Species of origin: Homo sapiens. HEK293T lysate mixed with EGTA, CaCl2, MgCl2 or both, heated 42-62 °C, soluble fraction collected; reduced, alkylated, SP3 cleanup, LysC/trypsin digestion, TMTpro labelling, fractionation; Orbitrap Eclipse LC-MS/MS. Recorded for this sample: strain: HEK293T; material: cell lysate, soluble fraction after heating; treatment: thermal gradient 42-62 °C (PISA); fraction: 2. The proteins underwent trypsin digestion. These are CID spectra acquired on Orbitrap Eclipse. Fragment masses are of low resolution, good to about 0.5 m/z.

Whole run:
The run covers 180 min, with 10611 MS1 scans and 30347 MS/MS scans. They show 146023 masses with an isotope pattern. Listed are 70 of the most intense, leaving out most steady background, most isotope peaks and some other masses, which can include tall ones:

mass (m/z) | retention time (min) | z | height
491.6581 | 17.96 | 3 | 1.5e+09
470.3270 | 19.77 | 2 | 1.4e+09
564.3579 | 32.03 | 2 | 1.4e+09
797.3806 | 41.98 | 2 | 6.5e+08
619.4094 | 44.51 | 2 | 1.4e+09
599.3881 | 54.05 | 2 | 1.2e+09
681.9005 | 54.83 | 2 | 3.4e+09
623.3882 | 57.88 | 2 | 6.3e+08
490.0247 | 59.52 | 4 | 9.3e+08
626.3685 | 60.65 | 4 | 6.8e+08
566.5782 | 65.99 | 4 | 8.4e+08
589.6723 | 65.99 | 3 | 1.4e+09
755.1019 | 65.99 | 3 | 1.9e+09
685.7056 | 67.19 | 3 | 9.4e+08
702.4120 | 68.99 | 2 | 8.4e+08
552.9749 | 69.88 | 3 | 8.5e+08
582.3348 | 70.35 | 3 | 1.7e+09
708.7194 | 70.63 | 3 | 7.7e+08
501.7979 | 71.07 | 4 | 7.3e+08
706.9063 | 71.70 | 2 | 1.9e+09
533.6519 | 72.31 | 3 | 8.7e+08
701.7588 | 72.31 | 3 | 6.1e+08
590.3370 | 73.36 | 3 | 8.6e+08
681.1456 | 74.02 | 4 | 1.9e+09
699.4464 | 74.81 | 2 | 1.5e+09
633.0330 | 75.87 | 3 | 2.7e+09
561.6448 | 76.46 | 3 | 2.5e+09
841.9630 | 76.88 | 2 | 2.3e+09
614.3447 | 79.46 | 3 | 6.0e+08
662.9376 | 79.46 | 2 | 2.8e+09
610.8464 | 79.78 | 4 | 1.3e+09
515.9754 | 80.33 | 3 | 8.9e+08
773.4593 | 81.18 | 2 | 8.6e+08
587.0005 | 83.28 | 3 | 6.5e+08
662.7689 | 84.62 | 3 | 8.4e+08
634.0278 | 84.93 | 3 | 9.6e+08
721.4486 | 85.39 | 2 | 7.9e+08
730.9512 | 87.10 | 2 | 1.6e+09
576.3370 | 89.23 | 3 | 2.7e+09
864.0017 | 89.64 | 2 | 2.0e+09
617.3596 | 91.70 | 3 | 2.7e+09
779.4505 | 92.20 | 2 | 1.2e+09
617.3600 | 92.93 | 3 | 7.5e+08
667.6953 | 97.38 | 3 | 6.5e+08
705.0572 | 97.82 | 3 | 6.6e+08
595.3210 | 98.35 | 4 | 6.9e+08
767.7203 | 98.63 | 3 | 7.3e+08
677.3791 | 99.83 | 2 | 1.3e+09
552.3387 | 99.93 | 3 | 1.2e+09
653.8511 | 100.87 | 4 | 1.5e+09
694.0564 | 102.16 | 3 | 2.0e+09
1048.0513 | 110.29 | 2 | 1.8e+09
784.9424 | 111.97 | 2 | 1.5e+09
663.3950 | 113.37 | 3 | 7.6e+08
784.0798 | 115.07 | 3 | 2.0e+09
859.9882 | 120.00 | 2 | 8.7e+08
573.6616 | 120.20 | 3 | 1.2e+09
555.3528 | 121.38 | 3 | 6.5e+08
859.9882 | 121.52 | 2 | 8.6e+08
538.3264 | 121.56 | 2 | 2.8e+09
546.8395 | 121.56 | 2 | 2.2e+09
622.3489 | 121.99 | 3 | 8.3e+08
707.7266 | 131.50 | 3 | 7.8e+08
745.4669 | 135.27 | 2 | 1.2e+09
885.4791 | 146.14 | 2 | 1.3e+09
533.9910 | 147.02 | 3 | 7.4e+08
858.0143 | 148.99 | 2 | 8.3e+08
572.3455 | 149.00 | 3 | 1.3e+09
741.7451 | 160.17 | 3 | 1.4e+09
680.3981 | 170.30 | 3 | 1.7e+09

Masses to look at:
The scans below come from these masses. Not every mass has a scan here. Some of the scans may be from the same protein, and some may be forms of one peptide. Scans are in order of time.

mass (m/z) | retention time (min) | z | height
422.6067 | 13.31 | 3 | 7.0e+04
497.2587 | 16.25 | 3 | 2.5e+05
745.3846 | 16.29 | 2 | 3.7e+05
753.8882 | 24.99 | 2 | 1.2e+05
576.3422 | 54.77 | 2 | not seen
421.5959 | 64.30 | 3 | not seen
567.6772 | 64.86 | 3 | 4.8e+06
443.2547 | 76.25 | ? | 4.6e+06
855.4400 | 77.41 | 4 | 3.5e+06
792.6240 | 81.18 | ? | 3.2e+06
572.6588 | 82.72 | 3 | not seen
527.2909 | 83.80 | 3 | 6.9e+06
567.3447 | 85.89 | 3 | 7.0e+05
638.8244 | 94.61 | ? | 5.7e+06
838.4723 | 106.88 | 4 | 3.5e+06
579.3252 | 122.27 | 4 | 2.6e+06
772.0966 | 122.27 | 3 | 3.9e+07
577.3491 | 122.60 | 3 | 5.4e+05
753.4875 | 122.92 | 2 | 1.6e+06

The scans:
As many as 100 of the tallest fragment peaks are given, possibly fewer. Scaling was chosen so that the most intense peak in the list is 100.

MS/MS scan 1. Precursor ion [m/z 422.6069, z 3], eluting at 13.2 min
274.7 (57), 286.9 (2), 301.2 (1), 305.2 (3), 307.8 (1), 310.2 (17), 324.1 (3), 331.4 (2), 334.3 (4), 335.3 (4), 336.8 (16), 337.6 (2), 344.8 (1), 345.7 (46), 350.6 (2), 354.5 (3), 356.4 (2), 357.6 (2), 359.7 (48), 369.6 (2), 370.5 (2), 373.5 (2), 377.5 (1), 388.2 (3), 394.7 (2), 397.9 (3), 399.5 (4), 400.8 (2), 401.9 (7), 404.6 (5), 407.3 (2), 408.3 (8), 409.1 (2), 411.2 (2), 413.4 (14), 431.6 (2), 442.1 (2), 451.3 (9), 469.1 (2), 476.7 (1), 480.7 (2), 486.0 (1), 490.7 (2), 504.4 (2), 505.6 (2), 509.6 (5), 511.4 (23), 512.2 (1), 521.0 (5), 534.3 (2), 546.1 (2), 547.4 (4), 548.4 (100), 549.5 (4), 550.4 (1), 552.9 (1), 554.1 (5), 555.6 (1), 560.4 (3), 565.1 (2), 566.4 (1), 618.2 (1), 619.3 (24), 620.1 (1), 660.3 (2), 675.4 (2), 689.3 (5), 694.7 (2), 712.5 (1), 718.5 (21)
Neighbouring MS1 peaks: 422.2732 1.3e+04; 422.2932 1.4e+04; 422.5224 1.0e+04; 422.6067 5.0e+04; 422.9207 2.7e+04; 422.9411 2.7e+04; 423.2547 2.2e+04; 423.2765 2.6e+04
Best candidate: (+304.21)-GSLGVPK(+304.21)
Probability: 85%
Labelled peaks:
mz,ion
274.7,y2^2
310.2,b4^2
359.7,b5^2
408.3,b6^2
451.3,y1
534.3,a3
548.4,y2
549.5,y2 iso1
619.3,b4
718.5,b5

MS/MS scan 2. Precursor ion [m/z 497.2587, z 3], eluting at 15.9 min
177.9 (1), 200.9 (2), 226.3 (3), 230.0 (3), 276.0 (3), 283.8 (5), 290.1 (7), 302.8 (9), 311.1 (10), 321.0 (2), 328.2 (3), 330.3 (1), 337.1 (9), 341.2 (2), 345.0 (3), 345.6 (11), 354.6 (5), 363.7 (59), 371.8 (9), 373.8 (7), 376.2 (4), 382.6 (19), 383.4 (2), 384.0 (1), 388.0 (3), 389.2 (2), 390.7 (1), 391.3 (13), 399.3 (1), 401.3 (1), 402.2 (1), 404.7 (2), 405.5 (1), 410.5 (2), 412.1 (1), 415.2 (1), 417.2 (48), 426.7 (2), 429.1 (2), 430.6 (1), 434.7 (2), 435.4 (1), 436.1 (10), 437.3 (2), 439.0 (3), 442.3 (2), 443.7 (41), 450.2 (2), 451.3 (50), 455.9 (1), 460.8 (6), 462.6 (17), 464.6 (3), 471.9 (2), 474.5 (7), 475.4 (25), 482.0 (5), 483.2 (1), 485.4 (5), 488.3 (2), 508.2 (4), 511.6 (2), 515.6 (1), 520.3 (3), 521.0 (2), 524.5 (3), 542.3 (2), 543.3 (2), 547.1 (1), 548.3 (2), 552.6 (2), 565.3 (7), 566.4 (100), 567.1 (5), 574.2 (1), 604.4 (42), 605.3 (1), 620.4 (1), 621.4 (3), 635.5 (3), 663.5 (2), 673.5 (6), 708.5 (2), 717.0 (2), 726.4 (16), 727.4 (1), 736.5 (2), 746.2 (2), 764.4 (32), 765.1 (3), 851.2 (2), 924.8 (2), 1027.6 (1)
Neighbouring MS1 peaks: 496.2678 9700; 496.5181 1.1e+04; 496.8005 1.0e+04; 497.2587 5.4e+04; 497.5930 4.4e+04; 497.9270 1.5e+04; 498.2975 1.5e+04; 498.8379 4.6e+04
Best candidate: (+304.21)-AVEC(+57.02)C(+57.02)DK(+304.21)
Probability: 99%
Labelled peaks:
mz,ion
226.3,y1^2
283.8,y2^2
302.8,b3^2
363.7,y3^2
373.8,b4-H2O^2
376.2,b1
382.6,b4^2
443.7,y4^2
451.3,y1
462.6,b5^2
475.4,b2
508.2,y5^2
520.3,b6^2
548.3,y2-H2O
566.4,y2
604.4,b3
605.3,b3 iso1
726.4,y3
727.4,y3 iso1
764.4,b4

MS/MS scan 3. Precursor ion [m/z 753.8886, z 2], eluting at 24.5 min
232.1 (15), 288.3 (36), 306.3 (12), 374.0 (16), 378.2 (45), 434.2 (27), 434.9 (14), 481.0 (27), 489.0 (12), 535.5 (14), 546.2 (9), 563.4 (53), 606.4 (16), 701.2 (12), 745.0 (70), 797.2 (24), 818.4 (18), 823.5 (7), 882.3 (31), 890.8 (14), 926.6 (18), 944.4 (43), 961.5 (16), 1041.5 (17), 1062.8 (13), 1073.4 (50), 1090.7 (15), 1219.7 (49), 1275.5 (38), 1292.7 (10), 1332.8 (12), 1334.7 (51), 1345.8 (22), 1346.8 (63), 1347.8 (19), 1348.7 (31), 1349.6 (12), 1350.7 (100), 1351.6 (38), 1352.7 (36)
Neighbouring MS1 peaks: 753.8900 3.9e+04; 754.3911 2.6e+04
Best candidate: (+304.21)-EEANAAAEEIR
Probability: 99%
Labelled peaks:
mz,ion
288.3,y2
434.2,b1
535.5,a2
546.2,y4
563.4,b2
606.4,a3
745.0,prec-H2O^2
944.4,y9
961.5,b7
1073.4,y10
1090.7,b8
1219.7,b9
1332.8,b10

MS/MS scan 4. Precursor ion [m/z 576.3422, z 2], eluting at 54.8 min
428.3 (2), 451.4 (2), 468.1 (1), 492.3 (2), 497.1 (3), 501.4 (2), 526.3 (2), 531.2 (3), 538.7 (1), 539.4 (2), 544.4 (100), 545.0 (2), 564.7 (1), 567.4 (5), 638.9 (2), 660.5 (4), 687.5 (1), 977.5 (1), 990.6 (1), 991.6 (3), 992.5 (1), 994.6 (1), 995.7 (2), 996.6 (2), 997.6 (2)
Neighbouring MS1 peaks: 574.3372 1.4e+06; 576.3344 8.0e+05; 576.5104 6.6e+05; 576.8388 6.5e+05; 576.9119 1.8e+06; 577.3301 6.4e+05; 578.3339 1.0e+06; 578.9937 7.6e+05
Best candidate: (+304.21)-LLEM(+15.99)GLR
Probability: 90%
Labelled peaks:
mz,ion
567.4,prec-H2O^2
660.5,b3

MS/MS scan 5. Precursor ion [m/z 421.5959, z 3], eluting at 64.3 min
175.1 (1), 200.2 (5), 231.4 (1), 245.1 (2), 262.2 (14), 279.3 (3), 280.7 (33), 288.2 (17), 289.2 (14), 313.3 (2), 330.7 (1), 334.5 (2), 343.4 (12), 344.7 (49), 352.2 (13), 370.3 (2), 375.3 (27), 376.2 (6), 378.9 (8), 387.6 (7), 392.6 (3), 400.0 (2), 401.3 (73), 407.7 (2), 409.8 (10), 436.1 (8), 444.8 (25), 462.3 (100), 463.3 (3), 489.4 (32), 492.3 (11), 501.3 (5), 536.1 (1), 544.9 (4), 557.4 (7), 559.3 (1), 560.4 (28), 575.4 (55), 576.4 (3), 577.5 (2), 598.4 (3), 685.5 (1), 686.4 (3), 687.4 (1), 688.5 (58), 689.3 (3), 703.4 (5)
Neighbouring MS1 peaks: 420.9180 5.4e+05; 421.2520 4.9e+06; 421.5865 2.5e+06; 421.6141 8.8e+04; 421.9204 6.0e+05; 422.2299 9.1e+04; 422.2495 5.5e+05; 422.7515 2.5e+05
Best candidate: (+304.21)-ALAQLSLSR
Probability: 99%
Labelled peaks:
mz,ion
262.2,y2
279.3,y5-H2O^2
280.7,b3^2
288.2,y5^2
343.4,y6-H2O^2
344.7,b4^2
352.2,y6^2
375.3,y3
378.9,y7-H2O^2
387.6,y7^2
401.3,b5^2
436.1,b6-H2O^2 or y8-NH3^2
444.8,b6^2 or y8^2
462.3,y4
463.3,y4 iso1
489.4,b2
492.3,b7-H2O^2
501.3,b7^2
544.9,b8^2
557.4,y5-H2O
560.4,b3
575.4,y5
576.4,y5 iso1
686.4,y6-NH3
687.4,y6-NH3 iso1
688.5,b4
689.3,b4 iso1
703.4,y6

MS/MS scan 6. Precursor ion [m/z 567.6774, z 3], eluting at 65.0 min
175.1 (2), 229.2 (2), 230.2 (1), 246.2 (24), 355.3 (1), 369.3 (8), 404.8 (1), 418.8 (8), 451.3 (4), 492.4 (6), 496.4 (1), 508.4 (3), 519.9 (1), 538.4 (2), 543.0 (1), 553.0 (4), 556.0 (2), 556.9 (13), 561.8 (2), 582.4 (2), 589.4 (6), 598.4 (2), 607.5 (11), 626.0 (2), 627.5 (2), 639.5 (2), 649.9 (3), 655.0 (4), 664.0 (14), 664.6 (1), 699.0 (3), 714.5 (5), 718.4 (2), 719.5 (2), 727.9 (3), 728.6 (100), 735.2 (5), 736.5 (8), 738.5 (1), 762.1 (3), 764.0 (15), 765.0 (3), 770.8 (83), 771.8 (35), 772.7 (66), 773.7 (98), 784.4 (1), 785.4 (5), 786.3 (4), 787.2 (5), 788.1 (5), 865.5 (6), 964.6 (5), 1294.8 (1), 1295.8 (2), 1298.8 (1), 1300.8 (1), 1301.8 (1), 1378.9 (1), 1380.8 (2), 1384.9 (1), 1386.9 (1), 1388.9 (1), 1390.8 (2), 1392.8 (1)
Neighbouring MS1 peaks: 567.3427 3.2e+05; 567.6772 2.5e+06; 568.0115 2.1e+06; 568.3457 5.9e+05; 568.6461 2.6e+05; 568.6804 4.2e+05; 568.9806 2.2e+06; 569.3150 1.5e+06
Best candidate: (+304.21)-K(+304.21)VFETLEAR
Probability: 99%
Labelled peaks:
mz,ion
175.1,y1
246.2,y2
369.3,b1^2
418.8,b2^2
492.4,b3^2
556.9,b4^2
589.4,y5
598.4,b5-H2O^2
607.5,b5^2
655.0,b6-H2O^2
664.0,b6^2
718.4,y6
728.6,b7^2
764.0,b8^2
865.5,y7
964.6,y8

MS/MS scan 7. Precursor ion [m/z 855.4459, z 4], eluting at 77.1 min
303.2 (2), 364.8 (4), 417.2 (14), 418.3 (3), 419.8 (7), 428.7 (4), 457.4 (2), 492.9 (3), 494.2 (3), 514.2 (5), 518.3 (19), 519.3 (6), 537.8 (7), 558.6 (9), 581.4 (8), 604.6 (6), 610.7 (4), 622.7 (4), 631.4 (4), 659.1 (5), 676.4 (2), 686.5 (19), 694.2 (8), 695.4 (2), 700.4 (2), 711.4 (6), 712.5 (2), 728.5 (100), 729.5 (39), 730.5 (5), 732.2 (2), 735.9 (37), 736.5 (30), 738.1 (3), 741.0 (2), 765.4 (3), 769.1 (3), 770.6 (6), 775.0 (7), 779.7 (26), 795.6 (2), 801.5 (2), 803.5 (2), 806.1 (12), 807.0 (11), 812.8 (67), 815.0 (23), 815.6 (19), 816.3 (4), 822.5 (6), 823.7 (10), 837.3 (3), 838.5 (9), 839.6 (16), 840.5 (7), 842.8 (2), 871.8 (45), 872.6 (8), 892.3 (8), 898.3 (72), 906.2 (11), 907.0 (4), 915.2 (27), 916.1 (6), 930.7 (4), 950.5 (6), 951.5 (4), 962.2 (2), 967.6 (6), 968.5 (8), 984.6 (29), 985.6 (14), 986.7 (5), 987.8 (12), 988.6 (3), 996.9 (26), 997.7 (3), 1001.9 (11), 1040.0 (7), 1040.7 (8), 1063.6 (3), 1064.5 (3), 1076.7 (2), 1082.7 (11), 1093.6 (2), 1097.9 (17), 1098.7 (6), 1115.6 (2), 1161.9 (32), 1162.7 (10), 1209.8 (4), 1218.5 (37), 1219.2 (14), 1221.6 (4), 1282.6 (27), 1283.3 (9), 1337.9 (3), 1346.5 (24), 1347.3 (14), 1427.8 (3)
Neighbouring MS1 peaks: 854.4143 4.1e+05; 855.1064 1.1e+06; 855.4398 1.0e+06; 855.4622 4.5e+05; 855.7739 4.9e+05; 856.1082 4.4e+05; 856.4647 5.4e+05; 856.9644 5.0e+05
Best candidate: (+304.21)-RQPNISDQQVSALSYSDQIQQPLTNQR
Probability: 99%
Labelled peaks:
mz,ion
303.2,y2
364.8,y6^2
417.2,y3
418.3,y3 iso1
518.3,y4
519.3,y4 iso1
558.6,b7^2
631.4,y5
686.5,b3
711.4,y6-NH3
712.5,y6-NH3 iso1
728.5,y6
729.5,y6 iso1
735.9,b10^2
779.7,b11^2
815.0,b12^2
838.5,y7-H2O
839.6,y14^2 or y7-NH3
871.8,b13^2
906.2,b14-H2O^2
915.2,b14^2
967.6,y8-NH3
984.6,y8
985.6,y8 iso1
987.8,b15-H2O^2
996.9,b15^2
1097.9,b17^2
1098.7,b7-NH3
1115.6,b7
1161.9,b18^2
1218.5,b19^2
1282.6,b20^2
1346.5,b21^2
1427.8,y12

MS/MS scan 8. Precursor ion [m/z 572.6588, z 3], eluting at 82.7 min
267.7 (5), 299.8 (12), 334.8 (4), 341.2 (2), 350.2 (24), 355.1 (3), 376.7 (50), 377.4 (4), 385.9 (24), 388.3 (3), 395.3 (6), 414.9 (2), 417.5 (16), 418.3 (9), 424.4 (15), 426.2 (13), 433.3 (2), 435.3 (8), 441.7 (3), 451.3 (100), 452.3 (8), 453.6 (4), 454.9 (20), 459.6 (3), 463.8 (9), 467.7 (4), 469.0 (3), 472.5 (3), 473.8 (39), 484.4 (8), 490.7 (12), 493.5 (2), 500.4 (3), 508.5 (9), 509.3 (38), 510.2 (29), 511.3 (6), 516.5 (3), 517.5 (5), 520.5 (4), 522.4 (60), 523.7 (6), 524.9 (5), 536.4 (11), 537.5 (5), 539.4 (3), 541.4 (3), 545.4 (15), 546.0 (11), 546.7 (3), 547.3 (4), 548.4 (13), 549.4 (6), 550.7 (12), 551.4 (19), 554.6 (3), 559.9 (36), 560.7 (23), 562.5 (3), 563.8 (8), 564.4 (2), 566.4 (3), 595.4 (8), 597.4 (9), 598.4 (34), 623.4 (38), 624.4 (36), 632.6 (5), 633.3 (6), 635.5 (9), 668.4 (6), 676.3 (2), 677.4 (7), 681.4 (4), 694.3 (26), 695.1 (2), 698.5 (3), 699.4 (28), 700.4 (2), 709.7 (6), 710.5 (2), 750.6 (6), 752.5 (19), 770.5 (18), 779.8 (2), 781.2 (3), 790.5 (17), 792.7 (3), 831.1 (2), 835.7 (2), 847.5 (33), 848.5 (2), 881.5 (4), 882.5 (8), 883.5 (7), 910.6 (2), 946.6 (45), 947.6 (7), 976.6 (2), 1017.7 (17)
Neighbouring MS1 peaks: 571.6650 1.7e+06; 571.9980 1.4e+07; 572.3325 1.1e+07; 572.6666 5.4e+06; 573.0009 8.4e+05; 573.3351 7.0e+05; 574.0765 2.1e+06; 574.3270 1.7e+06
Best candidate: (+304.21)-AWDIGVATM(+15.99)K(+304.21)
Probability: 99%
Labelled peaks:
mz,ion
299.8,y2^2
350.2,y3^2
385.9,y4^2
424.4,b5^2
433.3,y1-H2O
435.3,y5^2
451.3,y1
452.3,y1 iso1
454.9,y6-H2O^2
463.8,y6^2
473.8,b6^2
509.3,b7^2
559.9,b8^2
598.4,y2
677.4,b3
681.4,y3-H2O
699.4,y3
700.4,y3 iso1
752.5,y4-H2O
770.5,y4
790.5,b4
847.5,b5
848.5,b5 iso1
946.6,b6
947.6,b6 iso1
1017.7,b7

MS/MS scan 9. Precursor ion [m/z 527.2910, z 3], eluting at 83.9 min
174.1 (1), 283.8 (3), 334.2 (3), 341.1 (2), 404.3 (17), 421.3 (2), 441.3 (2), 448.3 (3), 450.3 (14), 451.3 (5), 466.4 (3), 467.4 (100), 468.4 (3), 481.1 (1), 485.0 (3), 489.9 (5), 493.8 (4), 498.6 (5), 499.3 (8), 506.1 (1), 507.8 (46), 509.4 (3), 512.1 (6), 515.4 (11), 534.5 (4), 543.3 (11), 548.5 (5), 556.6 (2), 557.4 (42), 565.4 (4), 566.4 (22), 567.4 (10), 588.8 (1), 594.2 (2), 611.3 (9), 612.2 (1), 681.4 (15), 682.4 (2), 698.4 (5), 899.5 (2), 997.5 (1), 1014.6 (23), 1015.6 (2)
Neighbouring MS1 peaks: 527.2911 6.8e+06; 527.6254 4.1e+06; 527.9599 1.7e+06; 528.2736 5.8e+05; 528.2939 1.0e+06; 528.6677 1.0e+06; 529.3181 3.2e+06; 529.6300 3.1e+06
Best candidate: not identified

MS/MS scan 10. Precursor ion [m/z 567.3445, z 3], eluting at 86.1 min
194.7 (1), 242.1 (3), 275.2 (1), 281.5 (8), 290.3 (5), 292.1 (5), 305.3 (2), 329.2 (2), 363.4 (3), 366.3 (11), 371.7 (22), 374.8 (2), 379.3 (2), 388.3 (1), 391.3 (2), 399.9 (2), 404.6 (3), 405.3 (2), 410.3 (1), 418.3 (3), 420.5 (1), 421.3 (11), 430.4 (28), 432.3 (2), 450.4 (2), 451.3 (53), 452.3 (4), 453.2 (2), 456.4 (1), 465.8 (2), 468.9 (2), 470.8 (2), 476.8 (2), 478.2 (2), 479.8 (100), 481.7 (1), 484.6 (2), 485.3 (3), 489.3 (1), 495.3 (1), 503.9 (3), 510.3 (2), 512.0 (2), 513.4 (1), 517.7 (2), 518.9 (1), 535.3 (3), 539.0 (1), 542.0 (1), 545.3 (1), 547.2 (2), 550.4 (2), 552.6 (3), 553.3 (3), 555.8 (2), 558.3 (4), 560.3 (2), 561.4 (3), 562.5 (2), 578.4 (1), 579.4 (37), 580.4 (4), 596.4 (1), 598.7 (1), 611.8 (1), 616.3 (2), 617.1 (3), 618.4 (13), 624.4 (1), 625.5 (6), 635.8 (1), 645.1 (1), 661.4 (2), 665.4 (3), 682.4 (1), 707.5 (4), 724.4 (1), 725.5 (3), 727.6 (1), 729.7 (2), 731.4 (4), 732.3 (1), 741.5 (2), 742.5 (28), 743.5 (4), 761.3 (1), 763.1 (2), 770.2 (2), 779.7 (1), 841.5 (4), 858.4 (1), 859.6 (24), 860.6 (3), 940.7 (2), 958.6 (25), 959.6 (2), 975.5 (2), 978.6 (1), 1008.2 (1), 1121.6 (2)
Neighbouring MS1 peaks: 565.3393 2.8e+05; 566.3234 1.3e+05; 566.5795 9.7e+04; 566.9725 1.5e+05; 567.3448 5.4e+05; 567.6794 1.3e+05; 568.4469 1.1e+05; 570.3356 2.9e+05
Best candidate: (+304.21)-LAELQVYQK(+304.21)
Probability: 99%
Labelled peaks:
mz,ion
290.3,y2^2
366.3,b4^2
371.7,y3^2
418.3,b1
421.3,y4^2 or b5-H2O^2
430.4,b5^2
451.3,y1
452.3,y1 iso1
470.8,b6-H2O^2
479.8,b6^2
485.3,y5^2
579.4,y2
580.4,y2 iso1
618.4,b3
625.5,b8^2
725.5,y3-NH3
731.4,b4
732.3,b4 iso1
742.5,y3
743.5,y3 iso1
859.6,b5
860.6,b5 iso1
958.6,b6
959.6,b6 iso1
1121.6,b7

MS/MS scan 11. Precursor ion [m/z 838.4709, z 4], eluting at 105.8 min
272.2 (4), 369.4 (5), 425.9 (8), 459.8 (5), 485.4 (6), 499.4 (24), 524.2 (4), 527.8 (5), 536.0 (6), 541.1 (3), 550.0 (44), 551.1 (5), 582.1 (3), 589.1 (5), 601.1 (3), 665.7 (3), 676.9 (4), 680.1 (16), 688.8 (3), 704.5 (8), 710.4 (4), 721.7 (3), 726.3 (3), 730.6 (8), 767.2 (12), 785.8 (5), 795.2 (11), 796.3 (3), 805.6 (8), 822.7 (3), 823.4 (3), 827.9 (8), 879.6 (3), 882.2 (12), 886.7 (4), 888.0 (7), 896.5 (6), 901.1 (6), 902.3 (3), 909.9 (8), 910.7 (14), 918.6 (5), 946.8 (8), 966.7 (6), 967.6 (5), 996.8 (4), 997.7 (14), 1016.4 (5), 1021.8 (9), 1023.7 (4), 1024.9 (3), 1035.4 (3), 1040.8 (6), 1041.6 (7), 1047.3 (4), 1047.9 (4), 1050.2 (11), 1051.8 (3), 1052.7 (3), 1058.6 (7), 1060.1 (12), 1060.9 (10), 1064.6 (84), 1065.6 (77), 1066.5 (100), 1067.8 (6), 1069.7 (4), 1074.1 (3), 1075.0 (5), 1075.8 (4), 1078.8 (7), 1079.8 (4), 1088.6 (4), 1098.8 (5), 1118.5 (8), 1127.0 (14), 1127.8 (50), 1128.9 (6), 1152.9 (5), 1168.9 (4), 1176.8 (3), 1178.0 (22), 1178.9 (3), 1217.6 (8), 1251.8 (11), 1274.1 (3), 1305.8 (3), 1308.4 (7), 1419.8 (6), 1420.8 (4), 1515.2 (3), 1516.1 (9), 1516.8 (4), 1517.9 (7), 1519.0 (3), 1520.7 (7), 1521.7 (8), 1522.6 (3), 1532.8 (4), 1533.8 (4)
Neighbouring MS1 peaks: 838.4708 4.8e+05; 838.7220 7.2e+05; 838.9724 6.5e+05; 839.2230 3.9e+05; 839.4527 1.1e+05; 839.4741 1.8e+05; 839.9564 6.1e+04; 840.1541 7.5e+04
Best candidate: (+304.21)-K(+304.21)LFTPYTETEINEEELTK(+304.21)PR
Probability: 99%
Labelled peaks:
mz,ion
272.2,y2
425.9,b2^2
499.4,b3^2
550.0,b4^2
680.1,b6^2
704.5,y3
767.2,y10^2
795.2,b8^2
805.6,y4
882.2,y12^2
909.9,b10^2
918.6,y5
946.8,y13^2
966.7,b11^2
997.7,b3
1023.7,b12^2
1098.8,b4
1127.0,y16^2
1178.0,y17^2
1305.8,y8
1419.8,y9
1420.8,y9 iso1
1532.8,y10
1533.8,y10 iso1

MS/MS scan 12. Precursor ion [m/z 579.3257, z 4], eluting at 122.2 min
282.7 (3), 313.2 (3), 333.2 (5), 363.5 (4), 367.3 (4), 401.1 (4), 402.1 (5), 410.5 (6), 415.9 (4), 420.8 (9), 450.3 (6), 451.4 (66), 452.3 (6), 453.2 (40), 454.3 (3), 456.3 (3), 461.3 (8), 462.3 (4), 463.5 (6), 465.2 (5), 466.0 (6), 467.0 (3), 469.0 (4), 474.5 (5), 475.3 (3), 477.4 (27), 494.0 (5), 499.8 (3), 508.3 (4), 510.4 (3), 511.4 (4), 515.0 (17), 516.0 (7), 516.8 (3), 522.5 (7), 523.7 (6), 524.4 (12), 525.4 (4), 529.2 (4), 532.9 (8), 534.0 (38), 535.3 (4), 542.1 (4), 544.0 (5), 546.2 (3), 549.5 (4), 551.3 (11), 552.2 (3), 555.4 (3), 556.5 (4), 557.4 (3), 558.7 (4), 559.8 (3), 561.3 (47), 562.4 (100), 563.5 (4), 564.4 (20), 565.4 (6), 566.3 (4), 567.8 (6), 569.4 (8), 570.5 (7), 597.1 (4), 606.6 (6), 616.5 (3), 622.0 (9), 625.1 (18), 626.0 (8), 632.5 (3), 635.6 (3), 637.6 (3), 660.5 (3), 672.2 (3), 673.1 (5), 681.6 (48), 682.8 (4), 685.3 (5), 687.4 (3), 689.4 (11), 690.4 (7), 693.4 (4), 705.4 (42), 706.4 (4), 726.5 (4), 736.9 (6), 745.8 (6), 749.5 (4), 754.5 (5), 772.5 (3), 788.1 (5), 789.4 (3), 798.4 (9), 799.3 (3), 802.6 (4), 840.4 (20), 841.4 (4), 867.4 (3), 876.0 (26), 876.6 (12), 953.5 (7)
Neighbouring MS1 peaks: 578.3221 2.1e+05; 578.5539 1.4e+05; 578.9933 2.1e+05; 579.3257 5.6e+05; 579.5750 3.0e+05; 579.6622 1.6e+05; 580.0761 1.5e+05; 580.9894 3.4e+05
Best candidate: (+304.21)-EYENIIALQENELK(+304.21)
Probability: 99%
Labelled peaks:
mz,ion
420.8,b4^2
451.4,y1
452.3,y1 iso1
477.4,b5^2
534.0,b6^2
564.4,y2
565.4,y2 iso1
625.1,y8^2
681.6,y9^2
693.4,y3
840.4,b4
841.4,b4 iso1
876.0,b12^2
953.5,b5

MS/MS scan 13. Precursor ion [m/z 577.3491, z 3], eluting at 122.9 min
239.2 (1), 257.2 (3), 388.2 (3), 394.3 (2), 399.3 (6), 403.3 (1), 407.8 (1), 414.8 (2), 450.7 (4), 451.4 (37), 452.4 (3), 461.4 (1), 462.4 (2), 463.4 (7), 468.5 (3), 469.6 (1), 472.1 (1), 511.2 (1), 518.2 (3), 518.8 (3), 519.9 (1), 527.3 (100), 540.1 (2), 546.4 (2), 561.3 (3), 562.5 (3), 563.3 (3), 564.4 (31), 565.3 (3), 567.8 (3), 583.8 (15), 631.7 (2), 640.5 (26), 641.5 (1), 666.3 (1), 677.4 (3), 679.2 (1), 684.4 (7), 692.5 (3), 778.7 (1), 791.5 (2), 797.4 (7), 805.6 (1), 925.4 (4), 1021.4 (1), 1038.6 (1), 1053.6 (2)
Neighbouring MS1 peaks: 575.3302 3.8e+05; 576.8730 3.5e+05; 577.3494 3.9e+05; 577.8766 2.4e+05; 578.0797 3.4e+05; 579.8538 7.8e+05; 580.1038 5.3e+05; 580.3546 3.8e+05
Best candidate: (+304.21)-YSEIQQLLK(+304.21)
Probability: 99%
Labelled peaks:
mz,ion
399.3,b4^2
451.4,y1
452.4,y1 iso1
463.4,b5^2
468.5,b1
469.6,b1 iso1
527.3,a2 or b6^2
564.4,y2
565.3,y2 iso1
583.8,b7^2
640.5,b8^2
677.4,y3
684.4,b3
797.4,b4
805.6,y4
925.4,b5
1053.6,b6

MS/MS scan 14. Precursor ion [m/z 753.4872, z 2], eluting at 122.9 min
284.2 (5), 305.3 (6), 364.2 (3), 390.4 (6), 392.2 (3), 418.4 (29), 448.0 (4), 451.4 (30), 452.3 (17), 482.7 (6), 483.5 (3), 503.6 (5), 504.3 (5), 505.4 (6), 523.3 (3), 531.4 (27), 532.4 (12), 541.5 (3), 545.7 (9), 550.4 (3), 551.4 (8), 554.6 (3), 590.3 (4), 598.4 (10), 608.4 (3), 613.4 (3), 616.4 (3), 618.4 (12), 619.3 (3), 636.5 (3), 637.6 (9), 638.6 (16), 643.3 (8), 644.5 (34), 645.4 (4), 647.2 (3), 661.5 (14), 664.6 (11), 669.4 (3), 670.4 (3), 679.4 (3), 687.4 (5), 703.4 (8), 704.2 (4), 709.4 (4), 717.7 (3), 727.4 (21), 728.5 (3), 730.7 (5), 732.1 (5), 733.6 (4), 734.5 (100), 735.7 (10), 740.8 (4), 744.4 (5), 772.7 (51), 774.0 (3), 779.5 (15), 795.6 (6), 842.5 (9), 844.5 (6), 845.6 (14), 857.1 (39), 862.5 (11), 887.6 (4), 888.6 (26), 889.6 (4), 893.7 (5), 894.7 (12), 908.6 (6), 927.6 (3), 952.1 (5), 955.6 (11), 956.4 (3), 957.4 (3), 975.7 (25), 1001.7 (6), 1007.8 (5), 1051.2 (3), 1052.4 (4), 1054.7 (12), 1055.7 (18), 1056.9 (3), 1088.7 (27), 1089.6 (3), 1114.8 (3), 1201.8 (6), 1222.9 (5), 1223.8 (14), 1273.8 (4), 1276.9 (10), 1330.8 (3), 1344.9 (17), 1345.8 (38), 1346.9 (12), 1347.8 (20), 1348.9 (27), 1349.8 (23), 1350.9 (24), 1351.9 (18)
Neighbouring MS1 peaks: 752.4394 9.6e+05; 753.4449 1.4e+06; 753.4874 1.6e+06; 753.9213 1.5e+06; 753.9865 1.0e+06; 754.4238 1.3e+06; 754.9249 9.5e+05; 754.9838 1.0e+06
Best candidate: (+304.21)-LILQPWK(+304.21)
Probability: 99%
Labelled peaks:
mz,ion
390.4,a1
418.4,b1
451.4,y1
531.4,b2
532.4,b2 iso1
637.6,y2
644.5,b3
645.4,b3 iso1
734.5,y3
772.7,b4
844.5,y4-H2O
845.6,y4-NH3
862.5,y4
975.7,y5
1055.7,b6
1056.9,b6 iso1
1088.7,y6
1089.6,y6 iso1

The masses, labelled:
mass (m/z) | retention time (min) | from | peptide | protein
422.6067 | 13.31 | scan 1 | (+304.21)-GSLGVPK(+304.21) | ZFYVE26
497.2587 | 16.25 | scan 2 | (+304.21)-AVEC(+57.02)C(+57.02)DK(+304.21) | FKBP5
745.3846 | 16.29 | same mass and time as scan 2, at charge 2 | (+304.21)-AVEC(+57.02)C(+57.02)DK(+304.21) | FKBP5
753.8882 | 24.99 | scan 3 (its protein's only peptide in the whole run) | (+304.21)-EEANAAAEEIR | PUS3 (rests on one peptide)
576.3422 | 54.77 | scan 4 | (+304.21)-LLEM(+15.99)GLR | NAPRT
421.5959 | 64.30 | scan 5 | (+304.21)-ALAQLSLSR | NAPRT
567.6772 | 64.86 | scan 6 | (+304.21)-K(+304.21)VFETLEAR | NFKB1
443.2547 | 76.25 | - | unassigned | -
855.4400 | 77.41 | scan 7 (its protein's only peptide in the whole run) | (+304.21)-RQPNISDQQVSALSYSDQIQQPLTNQR | DYRK1A (rests on one peptide)
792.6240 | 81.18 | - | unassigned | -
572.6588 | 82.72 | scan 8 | (+304.21)-AWDIGVATM(+15.99)K(+304.21) | FKBP5
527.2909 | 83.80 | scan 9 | unassigned | -
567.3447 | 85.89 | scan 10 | (+304.21)-LAELQVYQK(+304.21) | ZFYVE26
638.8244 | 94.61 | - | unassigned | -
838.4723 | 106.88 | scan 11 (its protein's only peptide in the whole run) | (+304.21)-K(+304.21)LFTPYTETEINEEELTK(+304.21)PR | CHML (rests on one peptide)
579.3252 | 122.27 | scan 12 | (+304.21)-EYENIIALQENELK(+304.21) | NUCB2
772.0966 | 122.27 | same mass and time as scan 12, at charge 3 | (+304.21)-EYENIIALQENELK(+304.21) | NUCB2
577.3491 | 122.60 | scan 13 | (+304.21)-YSEIQQLLK(+304.21) | ZFYVE26
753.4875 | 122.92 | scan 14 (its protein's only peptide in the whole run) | (+304.21)-LILQPWK(+304.21) | TFIP11 (rests on one peptide)

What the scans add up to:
- Scans 1, 10 and 13: 3 peptides of Zinc finger FYVE domain-containing protein 26 (ZFYVE26, Q68DK2). These scans cover residues 633-639, 1515-1523 and 2419-2427 of its 2539 residues.
- Scans 2 and 8: 2 peptides of Peptidyl-prolyl cis-trans isomerase FKBP5 (FKBP5, Q13451). These scans cover residues 89-98 and 336-342 of its 457 residues.
- Scans 4 and 5: 2 peptides of Nicotinate phosphoribosyltransferase (NAPRT, Q6XQN6). These scans cover residues 165-171 and 495-503 of its 538 residues.